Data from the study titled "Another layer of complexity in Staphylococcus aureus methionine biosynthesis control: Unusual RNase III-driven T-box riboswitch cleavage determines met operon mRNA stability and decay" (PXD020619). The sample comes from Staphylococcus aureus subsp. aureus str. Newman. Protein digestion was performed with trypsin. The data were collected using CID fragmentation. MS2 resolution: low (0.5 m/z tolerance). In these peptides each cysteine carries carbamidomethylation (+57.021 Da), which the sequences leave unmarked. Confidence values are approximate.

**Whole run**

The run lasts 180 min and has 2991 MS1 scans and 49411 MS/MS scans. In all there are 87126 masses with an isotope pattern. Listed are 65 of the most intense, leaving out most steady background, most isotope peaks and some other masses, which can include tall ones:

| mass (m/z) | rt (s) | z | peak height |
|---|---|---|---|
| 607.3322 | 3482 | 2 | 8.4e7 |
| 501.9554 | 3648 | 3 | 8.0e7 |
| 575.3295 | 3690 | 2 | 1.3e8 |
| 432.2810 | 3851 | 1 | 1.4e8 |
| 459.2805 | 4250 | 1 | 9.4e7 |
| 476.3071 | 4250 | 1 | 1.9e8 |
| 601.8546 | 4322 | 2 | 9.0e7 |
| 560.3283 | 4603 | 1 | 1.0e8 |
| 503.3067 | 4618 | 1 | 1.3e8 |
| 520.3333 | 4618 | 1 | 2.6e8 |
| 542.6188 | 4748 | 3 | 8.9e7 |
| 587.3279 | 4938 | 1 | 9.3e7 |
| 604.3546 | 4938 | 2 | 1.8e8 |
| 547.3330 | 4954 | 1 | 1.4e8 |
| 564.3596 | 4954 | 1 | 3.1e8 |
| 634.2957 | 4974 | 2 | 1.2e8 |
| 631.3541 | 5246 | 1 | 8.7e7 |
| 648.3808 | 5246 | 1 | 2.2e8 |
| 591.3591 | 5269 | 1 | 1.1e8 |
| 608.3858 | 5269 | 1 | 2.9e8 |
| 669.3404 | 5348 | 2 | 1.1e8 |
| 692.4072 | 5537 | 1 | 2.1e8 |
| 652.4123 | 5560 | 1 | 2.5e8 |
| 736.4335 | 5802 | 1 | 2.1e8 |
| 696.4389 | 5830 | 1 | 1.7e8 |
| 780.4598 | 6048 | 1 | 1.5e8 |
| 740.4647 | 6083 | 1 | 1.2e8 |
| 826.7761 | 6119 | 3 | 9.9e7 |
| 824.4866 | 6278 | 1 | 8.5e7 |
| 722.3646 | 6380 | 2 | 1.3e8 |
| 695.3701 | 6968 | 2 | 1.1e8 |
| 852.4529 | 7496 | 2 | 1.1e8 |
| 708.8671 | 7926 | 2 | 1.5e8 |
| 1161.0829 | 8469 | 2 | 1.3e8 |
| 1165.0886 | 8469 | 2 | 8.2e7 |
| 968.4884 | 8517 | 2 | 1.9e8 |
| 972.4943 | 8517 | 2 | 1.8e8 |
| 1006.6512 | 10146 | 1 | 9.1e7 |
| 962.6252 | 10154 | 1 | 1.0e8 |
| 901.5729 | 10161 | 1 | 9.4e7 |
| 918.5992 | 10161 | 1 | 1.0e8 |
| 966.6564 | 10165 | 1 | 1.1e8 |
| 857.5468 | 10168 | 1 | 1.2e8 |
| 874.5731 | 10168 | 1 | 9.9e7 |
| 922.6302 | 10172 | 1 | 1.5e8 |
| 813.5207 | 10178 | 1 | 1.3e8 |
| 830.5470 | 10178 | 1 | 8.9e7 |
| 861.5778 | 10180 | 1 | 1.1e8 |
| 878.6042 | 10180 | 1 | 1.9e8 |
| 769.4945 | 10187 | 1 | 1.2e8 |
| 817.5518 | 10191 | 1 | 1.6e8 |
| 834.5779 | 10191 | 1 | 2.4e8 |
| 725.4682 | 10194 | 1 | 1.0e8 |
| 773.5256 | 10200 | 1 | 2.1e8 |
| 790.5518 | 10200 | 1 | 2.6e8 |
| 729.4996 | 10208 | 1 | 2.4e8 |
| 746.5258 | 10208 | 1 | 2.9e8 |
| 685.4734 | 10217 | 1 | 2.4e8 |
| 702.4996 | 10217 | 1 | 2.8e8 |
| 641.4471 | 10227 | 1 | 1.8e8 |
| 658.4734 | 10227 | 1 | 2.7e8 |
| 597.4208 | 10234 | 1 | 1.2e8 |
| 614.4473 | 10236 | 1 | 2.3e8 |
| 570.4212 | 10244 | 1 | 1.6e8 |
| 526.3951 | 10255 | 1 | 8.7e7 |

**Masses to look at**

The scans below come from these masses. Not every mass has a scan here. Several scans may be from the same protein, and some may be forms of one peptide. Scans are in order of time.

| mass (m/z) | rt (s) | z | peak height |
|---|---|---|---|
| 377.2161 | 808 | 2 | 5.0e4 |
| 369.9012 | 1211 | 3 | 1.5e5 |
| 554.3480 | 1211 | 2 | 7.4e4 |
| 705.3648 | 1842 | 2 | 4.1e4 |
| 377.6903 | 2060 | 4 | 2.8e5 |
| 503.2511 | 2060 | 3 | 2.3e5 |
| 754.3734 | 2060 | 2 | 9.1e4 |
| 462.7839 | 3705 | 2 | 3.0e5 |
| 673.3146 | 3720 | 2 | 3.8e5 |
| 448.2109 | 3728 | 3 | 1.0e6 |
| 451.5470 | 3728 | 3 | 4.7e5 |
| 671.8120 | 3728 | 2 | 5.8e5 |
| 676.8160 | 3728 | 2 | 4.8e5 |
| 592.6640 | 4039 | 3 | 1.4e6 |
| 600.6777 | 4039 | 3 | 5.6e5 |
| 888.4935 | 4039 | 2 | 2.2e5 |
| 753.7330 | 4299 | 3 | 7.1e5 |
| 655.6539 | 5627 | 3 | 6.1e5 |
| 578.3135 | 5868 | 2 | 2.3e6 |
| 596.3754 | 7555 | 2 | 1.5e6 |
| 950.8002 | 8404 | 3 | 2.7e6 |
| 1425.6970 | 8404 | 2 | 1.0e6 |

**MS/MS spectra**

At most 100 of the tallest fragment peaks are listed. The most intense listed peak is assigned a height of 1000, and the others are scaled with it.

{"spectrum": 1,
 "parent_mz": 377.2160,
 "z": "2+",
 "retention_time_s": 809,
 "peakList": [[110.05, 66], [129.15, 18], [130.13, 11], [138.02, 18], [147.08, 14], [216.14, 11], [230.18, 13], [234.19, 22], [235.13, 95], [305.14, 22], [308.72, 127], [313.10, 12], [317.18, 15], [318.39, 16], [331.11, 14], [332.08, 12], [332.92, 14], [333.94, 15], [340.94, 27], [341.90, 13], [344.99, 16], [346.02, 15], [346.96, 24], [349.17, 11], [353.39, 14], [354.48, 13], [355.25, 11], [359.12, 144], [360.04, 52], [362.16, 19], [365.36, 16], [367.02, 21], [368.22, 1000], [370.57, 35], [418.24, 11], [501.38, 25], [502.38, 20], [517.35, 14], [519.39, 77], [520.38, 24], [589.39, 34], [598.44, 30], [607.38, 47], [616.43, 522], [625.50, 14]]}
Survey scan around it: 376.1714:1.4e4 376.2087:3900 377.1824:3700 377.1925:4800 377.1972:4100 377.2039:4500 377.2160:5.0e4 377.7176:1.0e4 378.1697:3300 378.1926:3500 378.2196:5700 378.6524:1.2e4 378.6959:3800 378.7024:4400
Candidates, best first:
- HPTIASK	very high, 99%
Protein: Phosphoribosylformylglycinamidine synthase subunit PurL (purL, A6QFS7)
Annotation: y2 (234.19), b2 (235.13), y3 (305.14), y6^2 (308.72), p-H2O^2 (368.22), y5-H2O (501.38), y5 (519.39), b5 (520.38), b6-H2O (589.39), y6-H2O (598.44), b6 (607.38), y6 (616.43)

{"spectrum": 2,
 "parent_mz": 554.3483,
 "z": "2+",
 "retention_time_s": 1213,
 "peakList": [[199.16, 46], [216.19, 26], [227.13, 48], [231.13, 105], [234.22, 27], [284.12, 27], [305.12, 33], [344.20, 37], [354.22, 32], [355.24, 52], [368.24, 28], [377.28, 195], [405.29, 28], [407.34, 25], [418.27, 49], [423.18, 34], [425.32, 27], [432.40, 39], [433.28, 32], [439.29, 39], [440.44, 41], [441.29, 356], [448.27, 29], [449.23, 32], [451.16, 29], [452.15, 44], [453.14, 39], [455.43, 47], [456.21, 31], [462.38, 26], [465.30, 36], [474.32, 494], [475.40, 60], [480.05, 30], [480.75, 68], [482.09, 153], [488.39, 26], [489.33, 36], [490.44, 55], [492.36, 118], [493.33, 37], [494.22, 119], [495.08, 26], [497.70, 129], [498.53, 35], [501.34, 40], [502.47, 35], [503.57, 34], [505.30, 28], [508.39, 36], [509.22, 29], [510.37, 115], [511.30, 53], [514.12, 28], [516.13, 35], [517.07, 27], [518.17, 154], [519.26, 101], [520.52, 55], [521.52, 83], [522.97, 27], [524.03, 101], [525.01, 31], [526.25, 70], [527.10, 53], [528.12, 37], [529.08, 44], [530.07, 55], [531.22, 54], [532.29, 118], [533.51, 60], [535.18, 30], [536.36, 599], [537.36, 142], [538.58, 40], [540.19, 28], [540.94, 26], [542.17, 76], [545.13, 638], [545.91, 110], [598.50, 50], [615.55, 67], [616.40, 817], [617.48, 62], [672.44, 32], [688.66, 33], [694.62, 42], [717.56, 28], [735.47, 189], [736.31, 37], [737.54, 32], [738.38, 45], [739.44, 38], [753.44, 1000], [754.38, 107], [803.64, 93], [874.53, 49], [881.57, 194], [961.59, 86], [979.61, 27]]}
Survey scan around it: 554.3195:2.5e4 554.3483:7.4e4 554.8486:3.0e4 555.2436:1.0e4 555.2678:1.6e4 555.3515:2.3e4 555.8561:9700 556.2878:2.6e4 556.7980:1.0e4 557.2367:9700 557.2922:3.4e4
Relative to scan 1, this peptide measures about 354.26 Da heavier. Shared peaks include that scan's y2, y3 and y6. Shifted by that mass: that scan's b5 to 874.53 (b8 here), b6 to 961.59 (b9 here).
Candidates, best first:
- LLKHPTIASK	very high, 99%
Protein: Phosphoribosylformylglycinamidine synthase subunit PurL (purL, A6QFS7)
Annotation: a2 (199.16), y2-H2O (216.19), b2 (227.13), y2 (234.22), y3 (305.12), b3 (355.24), y7^2 (377.28), y4 (418.27), y8^2 (441.29), b4-H2O (474.32), b4 (492.36), b4 iso1 (493.33), y9^2 (497.70), y5-H2O (501.34), p-H2O^2 (545.13), y6 (616.40), y6 iso1 (617.48), b6-H2O (672.44), y7-H2O (735.47), y7-H2O iso1 (736.31), y7 (753.44), y7 iso1 (754.38), b7 (803.64), b8 (874.53), y8 (881.57), b9 (961.59)

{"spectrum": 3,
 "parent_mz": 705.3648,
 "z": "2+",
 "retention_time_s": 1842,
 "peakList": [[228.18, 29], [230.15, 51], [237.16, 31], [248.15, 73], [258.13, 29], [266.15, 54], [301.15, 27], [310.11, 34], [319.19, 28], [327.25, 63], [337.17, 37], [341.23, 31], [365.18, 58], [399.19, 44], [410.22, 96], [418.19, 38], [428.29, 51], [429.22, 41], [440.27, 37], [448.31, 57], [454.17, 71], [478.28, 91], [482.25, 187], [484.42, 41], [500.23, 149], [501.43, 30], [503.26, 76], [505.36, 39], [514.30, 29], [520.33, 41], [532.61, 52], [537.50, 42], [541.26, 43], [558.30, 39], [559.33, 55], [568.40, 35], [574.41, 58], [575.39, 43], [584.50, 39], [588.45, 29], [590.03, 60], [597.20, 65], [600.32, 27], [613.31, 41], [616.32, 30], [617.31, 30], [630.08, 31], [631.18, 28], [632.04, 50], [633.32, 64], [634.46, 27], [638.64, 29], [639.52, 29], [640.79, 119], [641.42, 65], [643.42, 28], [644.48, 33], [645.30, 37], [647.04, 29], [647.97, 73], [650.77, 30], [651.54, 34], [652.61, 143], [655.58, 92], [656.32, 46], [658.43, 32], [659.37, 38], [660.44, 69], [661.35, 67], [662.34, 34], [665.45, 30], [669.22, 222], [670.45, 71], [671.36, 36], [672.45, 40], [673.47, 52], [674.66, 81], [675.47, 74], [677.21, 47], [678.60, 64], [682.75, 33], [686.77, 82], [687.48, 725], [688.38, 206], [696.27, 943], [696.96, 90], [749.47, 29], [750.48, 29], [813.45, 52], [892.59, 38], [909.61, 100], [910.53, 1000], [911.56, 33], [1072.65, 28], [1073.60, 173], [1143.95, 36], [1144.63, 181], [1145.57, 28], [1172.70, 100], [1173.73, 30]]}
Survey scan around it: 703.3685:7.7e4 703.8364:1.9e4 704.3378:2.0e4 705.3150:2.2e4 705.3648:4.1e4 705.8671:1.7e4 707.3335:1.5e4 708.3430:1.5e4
Candidates, best first:
- EK(+8)AYPSELSGGQK(+8)	very high, 99%
Protein: ABC transporter ATP-binding protein (NWMN_0780, A0A0H3K7P8)
Annotation: b2-H2O (248.15), b3-H2O (319.19), b3 (337.17), b4-H2O (482.25), y5 (484.42), b4 (500.23), b4 iso1 (501.43), y12^2 (640.79), p-H2O^2 (696.27), y9-H2O (892.59), b8-NH3 (909.61), y9 (910.53), y9 iso1 (911.56), y10 (1073.60), y11 (1144.63), y11 iso1 (1145.57)

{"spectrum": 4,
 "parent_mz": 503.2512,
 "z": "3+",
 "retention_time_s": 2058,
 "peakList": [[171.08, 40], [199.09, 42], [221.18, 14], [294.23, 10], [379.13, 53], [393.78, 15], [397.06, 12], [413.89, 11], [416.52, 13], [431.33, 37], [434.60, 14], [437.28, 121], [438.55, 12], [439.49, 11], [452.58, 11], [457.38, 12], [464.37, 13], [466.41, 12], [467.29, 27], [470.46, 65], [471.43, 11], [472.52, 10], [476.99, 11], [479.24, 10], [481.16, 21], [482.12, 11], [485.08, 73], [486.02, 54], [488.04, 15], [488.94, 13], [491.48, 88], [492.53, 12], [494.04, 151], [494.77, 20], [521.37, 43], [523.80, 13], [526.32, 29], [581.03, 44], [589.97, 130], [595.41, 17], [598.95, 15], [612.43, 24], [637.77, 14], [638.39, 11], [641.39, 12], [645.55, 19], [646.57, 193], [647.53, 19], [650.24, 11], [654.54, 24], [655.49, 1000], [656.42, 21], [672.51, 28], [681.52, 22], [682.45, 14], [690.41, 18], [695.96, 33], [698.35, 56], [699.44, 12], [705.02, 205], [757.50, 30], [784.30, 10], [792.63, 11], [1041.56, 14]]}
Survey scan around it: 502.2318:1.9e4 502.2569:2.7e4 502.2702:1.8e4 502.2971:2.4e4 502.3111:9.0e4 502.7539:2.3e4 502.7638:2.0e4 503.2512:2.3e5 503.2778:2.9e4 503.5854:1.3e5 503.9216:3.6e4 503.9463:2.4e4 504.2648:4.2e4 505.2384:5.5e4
Candidates, best first:
- VVMHTNKGDMTFK	very high, 99%
Protein: Putative peptidyl-prolyl cis-trans isomerase (SAV0954, Q99VD4)
Annotation: a2 (171.08), b2 (199.09), y11^3 (437.28), b4 (467.29), b9^2 (491.48), y9^2 (521.37), y4 (526.32), y10-H2O^2 (581.03), y10^2 (589.97), y11-H2O^2 (646.57), y11^2 (655.49), b12-H2O^2 (672.51), b12^2 (681.52), y12-H2O^2 (695.96), y6 (698.35), y6 iso1 (699.44), y12^2 (705.02)

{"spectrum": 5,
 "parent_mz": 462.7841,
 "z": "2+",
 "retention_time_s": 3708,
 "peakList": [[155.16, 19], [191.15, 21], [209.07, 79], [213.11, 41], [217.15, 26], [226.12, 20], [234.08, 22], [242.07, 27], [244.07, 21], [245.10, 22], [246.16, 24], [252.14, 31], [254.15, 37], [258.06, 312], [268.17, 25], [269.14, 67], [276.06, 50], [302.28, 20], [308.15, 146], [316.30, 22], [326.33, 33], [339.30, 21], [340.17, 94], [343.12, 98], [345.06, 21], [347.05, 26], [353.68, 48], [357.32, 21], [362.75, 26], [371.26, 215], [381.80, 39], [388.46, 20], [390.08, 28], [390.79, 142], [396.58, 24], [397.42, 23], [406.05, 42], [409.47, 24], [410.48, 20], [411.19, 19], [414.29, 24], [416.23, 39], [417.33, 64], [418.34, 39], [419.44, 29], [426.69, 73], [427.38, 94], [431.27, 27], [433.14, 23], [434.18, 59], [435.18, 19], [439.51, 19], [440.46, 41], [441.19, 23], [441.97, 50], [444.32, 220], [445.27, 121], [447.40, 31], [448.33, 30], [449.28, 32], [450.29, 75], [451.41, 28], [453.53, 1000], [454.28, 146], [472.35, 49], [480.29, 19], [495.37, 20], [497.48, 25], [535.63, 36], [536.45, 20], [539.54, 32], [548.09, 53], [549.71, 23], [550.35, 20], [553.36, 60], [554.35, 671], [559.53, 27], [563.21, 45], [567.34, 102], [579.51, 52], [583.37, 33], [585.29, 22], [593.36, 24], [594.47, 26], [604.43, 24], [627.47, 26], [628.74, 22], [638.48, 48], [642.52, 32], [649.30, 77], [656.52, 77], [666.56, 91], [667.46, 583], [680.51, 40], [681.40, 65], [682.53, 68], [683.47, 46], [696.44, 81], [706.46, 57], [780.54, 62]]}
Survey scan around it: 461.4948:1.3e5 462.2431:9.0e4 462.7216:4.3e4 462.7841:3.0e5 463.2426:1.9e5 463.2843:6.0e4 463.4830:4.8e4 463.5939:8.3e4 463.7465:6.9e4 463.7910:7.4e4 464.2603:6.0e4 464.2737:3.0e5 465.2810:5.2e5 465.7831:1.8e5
Candidates, best first:
- SGLLTIAGGK(+8)	very high, 99%
Protein: Aerobic glycerol-3-phosphate dehydrogenase (glpD, Q99UH2)
Annotation: y1 (155.16), y3-NH3 (252.14), b3 (258.06), y3 (269.14), y4 (340.17), b4 (371.26), y8^2 (390.79), a5 (444.32), b5 (472.35), y6 (554.35), b6-H2O (567.34), b6 (585.29), y7 (667.46), b8-NH3 (696.44), y8 (780.54)

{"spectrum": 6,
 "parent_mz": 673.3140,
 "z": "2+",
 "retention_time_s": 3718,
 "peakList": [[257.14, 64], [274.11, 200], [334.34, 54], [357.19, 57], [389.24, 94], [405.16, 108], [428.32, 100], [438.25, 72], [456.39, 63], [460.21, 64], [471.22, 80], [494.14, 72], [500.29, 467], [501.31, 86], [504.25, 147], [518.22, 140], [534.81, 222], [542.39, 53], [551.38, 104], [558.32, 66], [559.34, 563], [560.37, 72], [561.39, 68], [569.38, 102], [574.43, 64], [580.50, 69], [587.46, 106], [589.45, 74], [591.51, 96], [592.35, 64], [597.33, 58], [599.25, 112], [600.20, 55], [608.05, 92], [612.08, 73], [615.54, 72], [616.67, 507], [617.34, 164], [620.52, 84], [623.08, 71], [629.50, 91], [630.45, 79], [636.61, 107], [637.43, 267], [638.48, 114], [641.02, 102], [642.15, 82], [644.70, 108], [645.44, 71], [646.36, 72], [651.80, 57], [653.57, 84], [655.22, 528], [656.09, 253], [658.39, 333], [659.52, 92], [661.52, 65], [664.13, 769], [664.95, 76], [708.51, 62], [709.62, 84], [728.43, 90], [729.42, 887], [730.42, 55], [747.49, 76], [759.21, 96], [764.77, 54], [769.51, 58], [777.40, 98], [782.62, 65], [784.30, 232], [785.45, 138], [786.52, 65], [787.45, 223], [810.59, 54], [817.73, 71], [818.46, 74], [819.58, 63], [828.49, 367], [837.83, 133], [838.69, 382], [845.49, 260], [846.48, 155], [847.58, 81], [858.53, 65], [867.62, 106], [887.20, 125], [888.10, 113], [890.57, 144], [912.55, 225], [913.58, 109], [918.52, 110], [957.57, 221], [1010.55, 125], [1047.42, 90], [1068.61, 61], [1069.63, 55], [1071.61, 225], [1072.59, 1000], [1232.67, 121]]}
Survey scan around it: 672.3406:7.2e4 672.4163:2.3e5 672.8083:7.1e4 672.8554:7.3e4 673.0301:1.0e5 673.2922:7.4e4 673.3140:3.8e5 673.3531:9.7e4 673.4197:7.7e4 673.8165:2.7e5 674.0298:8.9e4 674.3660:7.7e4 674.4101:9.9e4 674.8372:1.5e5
Candidates, best first:
- ICDEVAVMESGK(+8)	very high, 99%
Protein: ABC transporter ATP-binding protein (NWMN_0780, A0A0H3K7P8)
Annotation: b2 (274.11), b3 (389.24), y4 (428.32), b4-H2O (500.29), b4-H2O iso1 (501.31), b4 (518.22), y5-NH3 (542.39), y5 (559.34), y5 iso1 (560.37), a5 (589.45), b5-H2O (599.25), b5-H2O iso1 (600.20), y11^2 (616.67), b5 (617.34), y6 (658.39), y6 iso1 (659.52), p-H2O^2 (664.13), y7 (729.42), y7 iso1 (730.42), b7-H2O (769.51), b7 (787.45), y8 (828.49), b8 (918.52), y9 (957.57), b9 (1047.42), y10 (1072.59), y11 (1232.67)

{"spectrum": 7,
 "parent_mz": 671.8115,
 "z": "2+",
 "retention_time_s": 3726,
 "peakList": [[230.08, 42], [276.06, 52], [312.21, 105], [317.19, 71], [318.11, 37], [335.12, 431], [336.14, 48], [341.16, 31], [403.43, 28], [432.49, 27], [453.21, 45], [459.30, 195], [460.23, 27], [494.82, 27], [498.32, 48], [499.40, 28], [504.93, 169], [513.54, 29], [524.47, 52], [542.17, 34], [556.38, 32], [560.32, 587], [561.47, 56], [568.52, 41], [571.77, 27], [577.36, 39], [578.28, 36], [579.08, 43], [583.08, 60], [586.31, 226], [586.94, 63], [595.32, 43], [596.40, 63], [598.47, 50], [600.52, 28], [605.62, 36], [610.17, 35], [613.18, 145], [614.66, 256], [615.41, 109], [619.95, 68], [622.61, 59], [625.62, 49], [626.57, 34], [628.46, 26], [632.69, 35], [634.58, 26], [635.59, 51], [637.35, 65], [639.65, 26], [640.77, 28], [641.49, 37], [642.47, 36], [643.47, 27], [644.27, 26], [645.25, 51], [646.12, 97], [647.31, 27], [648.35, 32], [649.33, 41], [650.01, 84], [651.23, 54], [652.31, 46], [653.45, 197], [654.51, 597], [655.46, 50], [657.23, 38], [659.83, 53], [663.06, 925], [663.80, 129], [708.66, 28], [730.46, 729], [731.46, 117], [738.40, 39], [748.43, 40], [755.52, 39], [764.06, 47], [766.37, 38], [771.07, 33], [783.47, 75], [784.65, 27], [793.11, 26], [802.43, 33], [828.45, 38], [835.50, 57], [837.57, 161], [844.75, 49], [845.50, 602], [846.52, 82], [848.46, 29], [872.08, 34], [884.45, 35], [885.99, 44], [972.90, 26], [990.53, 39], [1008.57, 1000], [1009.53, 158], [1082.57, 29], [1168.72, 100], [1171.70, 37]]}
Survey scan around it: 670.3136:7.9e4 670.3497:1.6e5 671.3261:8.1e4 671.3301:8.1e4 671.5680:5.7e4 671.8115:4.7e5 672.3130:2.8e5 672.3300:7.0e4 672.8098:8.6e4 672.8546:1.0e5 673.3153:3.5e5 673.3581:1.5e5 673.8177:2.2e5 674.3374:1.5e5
Candidates, best first:
- NGYYDGITFHR	very high, 99%
Protein: Putative peptidyl-prolyl cis-trans isomerase (SAV0954, Q99VD4)
Annotation: y2 (312.21), b3-H2O (317.19), b3 (335.12), y3 (459.30), y3 iso1 (460.23), b4 (498.32), y8^2 (504.93), y4 (560.32), y4 iso1 (561.47), y9^2 (586.31), b5-H2O (595.32), b5 (613.18), p-H2O^2 (663.06), y6 (730.46), y6 iso1 (731.46), b7-NH3 (766.37), b7 (783.47), b7 iso1 (784.65), y7-NH3 (828.45), y7 (845.50), y7 iso1 (846.52), b8 (884.45), y8-H2O (990.53), y8 (1008.57), y8 iso1 (1009.53), b10 (1168.72), y9 (1171.70)

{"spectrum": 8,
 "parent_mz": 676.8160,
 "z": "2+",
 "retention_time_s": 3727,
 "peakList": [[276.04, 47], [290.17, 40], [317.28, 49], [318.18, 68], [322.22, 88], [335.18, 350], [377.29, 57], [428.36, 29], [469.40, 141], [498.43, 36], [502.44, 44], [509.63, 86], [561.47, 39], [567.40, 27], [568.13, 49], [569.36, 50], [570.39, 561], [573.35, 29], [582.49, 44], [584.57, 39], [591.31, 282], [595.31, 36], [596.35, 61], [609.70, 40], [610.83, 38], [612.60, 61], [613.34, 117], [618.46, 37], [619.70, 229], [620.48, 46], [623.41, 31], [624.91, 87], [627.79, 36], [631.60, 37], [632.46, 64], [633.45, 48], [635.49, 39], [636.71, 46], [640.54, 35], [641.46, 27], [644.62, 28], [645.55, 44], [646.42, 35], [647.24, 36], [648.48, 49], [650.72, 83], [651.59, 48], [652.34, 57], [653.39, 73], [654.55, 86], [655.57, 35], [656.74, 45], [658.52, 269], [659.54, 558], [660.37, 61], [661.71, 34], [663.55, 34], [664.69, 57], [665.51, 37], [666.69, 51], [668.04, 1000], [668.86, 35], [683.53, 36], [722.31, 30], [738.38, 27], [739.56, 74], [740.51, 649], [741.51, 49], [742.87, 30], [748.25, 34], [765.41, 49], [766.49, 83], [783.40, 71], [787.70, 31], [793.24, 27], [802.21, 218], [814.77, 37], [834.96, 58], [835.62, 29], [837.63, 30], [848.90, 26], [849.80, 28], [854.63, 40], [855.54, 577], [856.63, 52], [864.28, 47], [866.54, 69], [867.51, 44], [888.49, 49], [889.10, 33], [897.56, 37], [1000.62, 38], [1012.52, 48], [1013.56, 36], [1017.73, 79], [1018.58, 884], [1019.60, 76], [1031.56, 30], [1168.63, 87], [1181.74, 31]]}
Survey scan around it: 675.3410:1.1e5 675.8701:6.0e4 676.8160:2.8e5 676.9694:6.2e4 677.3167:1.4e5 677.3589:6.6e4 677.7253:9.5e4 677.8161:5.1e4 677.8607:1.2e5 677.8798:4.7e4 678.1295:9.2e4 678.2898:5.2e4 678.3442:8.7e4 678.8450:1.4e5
Relative to scan 7, this peptide measures about 10.01 Da heavier. The peaks in common include that scan's b3, b5, b7 and b10. Shifted by that mass: that scan's y2 to 322.22, y3 to 469.40, y4 to 570.39, y6 to 740.51, y7 to 855.54.
Candidates, best first:
- NGYYDGITFHR(+10)	very high, 99%
Protein: Putative peptidyl-prolyl cis-trans isomerase (SAV0954, Q99VD4)
Annotation: b3-H2O (317.28), b3-NH3 (318.18), y2 (322.22), b3 (335.18), y3 (469.40), y4 (570.39), y9^2 (591.31), b5-H2O (595.31), b5-NH3 (596.35), b5 (613.34), y10^2 (619.70), b6-H2O (652.34), b6-NH3 (653.39), p-H2O^2 (668.04), y5 (683.53), y6 (740.51), y6 iso1 (741.51), b7-H2O (765.41), b7-NH3 (766.49), b7 (783.40), y7 (855.54), y7 iso1 (856.63), b8-H2O (866.54), y8-H2O (1000.62), y8 (1018.58), y8 iso1 (1019.60), b9 (1031.56), b10 (1168.63), y9 (1181.74)

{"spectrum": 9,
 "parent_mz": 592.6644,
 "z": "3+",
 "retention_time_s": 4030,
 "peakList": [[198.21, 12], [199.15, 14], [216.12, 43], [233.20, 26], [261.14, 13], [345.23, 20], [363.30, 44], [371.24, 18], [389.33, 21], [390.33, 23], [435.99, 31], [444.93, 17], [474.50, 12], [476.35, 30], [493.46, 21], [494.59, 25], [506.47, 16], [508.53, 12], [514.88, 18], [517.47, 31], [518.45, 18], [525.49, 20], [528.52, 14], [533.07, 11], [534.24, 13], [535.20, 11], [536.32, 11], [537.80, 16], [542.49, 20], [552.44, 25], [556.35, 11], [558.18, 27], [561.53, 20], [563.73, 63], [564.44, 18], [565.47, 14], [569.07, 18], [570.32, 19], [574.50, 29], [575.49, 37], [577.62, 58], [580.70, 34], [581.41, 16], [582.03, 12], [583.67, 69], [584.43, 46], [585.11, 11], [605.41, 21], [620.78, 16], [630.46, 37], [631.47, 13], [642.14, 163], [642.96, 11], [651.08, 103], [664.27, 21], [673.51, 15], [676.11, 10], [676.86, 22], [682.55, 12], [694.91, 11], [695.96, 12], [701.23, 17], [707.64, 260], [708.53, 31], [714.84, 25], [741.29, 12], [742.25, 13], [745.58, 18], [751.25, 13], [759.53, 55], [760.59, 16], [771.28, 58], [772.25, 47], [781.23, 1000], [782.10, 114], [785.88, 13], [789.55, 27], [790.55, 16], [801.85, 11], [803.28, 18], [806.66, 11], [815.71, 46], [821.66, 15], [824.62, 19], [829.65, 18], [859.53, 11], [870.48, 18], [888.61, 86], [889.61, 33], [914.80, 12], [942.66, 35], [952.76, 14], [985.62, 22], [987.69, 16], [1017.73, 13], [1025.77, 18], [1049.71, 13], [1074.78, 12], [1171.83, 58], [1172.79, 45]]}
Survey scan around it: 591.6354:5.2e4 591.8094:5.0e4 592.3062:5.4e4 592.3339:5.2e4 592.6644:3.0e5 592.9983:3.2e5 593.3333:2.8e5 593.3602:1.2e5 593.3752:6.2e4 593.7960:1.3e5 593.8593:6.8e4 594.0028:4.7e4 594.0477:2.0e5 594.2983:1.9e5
Candidates, best first:
- SKFIEPSVEEIKLEK	very high, 99%
Protein: Phosphoribosylformylglycinamidine synthase subunit PurL (purL, A6QFS7)
Annotation: b2 (216.12), b3-H2O (345.23), b3 (363.30), y3 (389.33), b4 (476.35), y8^2 (494.59), y4 (517.47), b5 (605.41), y11-H2O^2 (642.14), y11^2 (651.08), y12^2 (707.64), y6 (759.53), y6 iso1 (760.59), y13^2 (781.23), b7 (789.55), b7 iso1 (790.55), b14^2 (815.71), y7 or b8 (888.61), y10 (1171.83), y10 iso1 (1172.79)

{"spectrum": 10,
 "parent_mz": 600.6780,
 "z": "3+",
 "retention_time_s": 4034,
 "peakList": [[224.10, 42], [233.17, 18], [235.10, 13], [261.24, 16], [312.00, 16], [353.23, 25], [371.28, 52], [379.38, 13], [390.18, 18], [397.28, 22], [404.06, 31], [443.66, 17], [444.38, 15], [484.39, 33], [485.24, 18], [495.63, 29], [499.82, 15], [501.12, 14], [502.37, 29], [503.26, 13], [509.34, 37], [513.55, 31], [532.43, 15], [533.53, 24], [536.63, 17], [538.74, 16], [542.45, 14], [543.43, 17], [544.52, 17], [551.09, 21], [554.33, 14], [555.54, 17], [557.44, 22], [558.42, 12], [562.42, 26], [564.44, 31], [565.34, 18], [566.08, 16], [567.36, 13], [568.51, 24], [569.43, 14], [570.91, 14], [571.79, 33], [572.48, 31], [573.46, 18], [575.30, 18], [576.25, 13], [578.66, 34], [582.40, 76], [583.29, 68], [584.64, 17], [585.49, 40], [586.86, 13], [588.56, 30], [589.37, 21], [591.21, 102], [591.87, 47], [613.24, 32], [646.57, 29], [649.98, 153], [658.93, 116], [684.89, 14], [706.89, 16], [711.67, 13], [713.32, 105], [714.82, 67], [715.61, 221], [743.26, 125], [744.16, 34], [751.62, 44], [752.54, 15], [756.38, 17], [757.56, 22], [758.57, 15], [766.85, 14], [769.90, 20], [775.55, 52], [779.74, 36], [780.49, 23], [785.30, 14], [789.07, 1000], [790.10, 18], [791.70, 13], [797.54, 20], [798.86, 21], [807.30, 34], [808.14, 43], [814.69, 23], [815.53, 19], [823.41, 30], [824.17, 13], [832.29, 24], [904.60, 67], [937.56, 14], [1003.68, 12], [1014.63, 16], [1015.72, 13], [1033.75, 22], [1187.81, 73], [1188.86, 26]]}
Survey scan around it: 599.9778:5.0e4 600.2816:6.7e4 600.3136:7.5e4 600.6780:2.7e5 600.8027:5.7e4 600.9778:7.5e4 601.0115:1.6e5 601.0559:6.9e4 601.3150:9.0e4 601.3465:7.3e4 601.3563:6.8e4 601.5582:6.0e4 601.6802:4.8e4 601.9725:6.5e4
Candidates, best first:
- SK(+8)FIEPSVEEIK(+8)LEK(+8)	very high, 99%
Protein: Phosphoribosylformylglycinamidine synthase subunit PurL (purL, A6QFS7)
Annotation: b3-H2O (353.23), b3 (371.28), y3 (397.28), b4 (484.39), y8^2 (502.37), b9^2 (513.55), y4 (533.53), y5 (646.57), y11-H2O^2 (649.98), y11^2 (658.93), y12^2 (715.61), y6-H2O (757.56), y6 (775.55), y13^2 (789.07), y7 (904.60), y10 (1187.81), y10 iso1 (1188.86)

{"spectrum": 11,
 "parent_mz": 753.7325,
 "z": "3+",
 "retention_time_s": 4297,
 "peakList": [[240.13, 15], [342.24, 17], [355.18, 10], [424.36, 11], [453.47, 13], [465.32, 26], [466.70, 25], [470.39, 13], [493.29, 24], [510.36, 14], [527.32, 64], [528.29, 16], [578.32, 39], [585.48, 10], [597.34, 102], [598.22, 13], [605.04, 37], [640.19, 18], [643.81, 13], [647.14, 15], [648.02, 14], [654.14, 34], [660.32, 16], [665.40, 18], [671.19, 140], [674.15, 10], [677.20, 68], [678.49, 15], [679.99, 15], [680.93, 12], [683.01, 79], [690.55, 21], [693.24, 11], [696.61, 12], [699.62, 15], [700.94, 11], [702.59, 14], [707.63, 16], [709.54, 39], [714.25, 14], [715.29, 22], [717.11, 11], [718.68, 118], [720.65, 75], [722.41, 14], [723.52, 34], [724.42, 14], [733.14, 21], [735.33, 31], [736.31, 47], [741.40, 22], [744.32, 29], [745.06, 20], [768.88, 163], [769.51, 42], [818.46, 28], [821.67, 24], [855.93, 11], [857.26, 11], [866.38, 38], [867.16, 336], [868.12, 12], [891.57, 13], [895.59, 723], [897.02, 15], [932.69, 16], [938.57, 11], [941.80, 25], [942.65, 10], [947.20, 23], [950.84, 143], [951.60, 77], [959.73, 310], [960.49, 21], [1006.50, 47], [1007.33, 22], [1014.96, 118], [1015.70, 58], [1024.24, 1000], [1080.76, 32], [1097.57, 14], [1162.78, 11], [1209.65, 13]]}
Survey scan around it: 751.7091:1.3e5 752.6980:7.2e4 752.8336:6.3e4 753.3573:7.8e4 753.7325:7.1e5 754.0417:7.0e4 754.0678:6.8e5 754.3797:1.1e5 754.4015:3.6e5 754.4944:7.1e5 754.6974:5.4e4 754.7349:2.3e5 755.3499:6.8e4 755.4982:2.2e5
Candidates, best first:
- VIEQGPVTQVFENPQHTVTK(+8)	very high, 99%
Protein: ABC transporter ATP-binding protein (NWMN_0780, A0A0H3K7P8)
Annotation: b5 (527.32), b5 iso1 (528.29), y16^3 (597.34), y10^2 (605.04), y12^2 (718.68), b7 (723.52), b7 iso1 (724.42), y13^2 (768.88), y15^2 (867.16), y16^2 (895.59), y17-H2O^2 or y17-NH3^2 (950.84), y17^2 (959.73), y18-H2O^2 (1014.96), y18^2 (1024.24), y19^2 (1080.76)

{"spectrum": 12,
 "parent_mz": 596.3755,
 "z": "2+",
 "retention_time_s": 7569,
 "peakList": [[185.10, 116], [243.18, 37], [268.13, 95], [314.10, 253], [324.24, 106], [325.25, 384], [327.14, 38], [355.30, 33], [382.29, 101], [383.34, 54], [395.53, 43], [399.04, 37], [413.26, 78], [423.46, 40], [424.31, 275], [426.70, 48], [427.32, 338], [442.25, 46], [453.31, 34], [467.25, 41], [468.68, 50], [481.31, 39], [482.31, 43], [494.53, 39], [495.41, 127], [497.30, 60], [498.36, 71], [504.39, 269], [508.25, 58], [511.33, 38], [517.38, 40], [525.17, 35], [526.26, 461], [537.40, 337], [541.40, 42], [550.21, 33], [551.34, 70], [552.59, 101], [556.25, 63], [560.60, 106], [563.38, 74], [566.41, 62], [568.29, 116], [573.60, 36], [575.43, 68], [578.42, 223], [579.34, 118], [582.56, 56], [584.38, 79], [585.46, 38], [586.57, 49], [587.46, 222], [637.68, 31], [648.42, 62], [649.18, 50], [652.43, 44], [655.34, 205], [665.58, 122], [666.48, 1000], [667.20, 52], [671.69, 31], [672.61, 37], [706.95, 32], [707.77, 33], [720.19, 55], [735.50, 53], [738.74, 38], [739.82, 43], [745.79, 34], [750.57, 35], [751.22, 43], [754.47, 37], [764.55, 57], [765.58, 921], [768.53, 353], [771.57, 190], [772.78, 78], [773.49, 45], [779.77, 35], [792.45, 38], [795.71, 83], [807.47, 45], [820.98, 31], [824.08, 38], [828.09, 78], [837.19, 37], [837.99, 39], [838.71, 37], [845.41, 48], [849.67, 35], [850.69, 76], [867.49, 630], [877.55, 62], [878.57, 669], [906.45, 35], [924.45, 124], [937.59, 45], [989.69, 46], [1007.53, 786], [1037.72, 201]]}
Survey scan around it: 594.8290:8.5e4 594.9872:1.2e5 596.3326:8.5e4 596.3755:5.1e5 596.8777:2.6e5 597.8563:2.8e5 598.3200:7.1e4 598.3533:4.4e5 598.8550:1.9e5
Candidates, best first:
- ALELVELVGLK(+8)	very high, 99%
Protein: ABC transporter ATP-binding protein (NWMN_0780, A0A0H3K7P8)
Annotation: b2 (185.10), y2 (268.13), b3 (314.10), y3 (325.25), y4 (424.31), b4 (427.32), y9-H2O^2 (495.41), y9^2 (504.39), b5-H2O (508.25), b5 (526.26), y5 (537.40), p-H2O^2 (587.46), y6-H2O (648.42), b6 (655.34), y6 (666.48), y7 (765.58), b7 (768.53), b8 (867.49), y8 (878.57), b9-H2O (906.45), b9 (924.45), y9-H2O (989.69), y9 (1007.53), b10 (1037.72)

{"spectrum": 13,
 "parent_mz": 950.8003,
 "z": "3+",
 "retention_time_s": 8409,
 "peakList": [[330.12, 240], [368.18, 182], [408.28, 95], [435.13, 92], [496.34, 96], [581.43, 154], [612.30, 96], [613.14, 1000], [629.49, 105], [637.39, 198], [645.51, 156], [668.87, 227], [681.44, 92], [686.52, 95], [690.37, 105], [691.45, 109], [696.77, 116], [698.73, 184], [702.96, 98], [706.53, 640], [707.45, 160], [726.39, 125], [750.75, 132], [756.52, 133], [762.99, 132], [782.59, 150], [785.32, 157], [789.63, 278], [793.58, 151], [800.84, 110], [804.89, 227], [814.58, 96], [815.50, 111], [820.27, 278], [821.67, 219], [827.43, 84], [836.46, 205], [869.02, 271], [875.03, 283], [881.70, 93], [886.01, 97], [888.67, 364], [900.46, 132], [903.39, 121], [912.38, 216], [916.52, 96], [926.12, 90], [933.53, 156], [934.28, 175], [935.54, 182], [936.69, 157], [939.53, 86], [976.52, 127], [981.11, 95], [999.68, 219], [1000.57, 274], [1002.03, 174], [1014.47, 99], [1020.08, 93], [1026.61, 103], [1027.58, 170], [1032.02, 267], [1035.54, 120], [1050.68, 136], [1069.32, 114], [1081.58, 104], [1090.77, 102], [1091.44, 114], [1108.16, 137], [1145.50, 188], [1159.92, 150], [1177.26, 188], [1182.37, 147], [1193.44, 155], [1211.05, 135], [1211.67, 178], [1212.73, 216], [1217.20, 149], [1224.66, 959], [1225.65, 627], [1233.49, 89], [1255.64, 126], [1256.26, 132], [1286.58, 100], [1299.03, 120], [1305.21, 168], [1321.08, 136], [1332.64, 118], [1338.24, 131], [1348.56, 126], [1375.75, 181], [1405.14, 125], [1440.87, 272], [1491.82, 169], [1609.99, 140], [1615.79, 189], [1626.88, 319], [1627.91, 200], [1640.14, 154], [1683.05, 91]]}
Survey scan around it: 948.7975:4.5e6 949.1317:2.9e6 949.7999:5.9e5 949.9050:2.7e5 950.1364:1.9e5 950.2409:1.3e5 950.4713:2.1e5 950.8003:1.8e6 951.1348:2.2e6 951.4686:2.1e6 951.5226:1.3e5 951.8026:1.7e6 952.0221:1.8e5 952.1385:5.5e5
Candidates, best first:
- EVPQNMLSQLADGGWPQPIVDAYGEK(+8)	high, 90%
Protein: Putative peptidyl-prolyl cis-trans isomerase (SAV0954, Q99VD4)
Annotation: y11^2 (613.14), b6-H2O (681.44), y6 (690.37), y14^2 (762.99), y7 (789.63), y18^2 (976.52), y9 (999.68), y19^2 (1020.08), b9 (1027.58), b11 (1211.67), y11 (1224.66), y11 iso1 (1225.65), b23^2 (1255.64), b14 (1440.87), b15 (1626.88), b15 iso1 (1627.91)

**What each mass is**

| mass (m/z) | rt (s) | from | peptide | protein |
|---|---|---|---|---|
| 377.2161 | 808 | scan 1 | HPTIASK | purL |
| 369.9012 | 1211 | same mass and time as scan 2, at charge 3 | LLKHPTIASK | purL |
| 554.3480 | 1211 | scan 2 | LLKHPTIASK | purL |
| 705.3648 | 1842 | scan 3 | EK(+8)AYPSELSGGQK(+8) | ABC transporter ATP-binding protein (A0A0H3K7P8) |
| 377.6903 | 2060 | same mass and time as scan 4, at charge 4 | VVMHTNKGDMTFK | SAV0954 |
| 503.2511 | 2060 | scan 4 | VVMHTNKGDMTFK | SAV0954 |
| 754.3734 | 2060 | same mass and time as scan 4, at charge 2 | VVMHTNKGDMTFK | SAV0954 |
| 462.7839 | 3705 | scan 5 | SGLLTIAGGK(+8) | glpD |
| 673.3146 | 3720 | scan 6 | ICDEVAVMESGK(+8) | ABC transporter ATP-binding protein (A0A0H3K7P8) |
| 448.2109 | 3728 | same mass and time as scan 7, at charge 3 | NGYYDGITFHR | SAV0954 |
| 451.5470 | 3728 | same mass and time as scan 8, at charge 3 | NGYYDGITFHR(+10) | SAV0954 |
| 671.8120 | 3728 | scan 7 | NGYYDGITFHR | SAV0954 |
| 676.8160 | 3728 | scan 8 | NGYYDGITFHR(+10) | SAV0954 |
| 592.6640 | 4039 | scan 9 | SKFIEPSVEEIKLEK | purL |
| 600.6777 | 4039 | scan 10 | SK(+8)FIEPSVEEIK(+8)LEK(+8) | purL |
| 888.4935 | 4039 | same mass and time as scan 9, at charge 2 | SKFIEPSVEEIKLEK | purL |
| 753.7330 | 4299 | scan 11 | VIEQGPVTQVFENPQHTVTK(+8) | ABC transporter ATP-binding protein (A0A0H3K7P8) |
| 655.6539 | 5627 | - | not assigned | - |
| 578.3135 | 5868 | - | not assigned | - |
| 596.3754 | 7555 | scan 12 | ALELVELVGLK(+8) | ABC transporter ATP-binding protein (A0A0H3K7P8) |
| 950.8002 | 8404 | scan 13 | EVPQNMLSQLADGGWPQPIVDAYGEK(+8) | SAV0954 |
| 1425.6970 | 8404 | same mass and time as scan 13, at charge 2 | EVPQNMLSQLADGGWPQPIVDAYGEK(+8) | SAV0954 |

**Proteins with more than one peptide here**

- Scans 1, 2, 9 and 10: 3 peptides of Phosphoribosylformylglycinamidine synthase subunit PurL (purL, A6QFS7). These scans cover residues 2-16 and 409-418 of its 729 residues.
- Scans 3, 6, 11 and 12: 4 peptides of ABC transporter ATP-binding protein (NWMN_0780, A0A0H3K7P8). These scans cover residues 121-131, 134-146 and 207-238 of its 341 residues.
- Scans 4, 7, 8 and 13: 3 peptides of Putative peptidyl-prolyl cis-trans isomerase (SAV0954, Q99VD4). These scans cover residues 18-30, 49-59 and 122-147 of its 197 residues.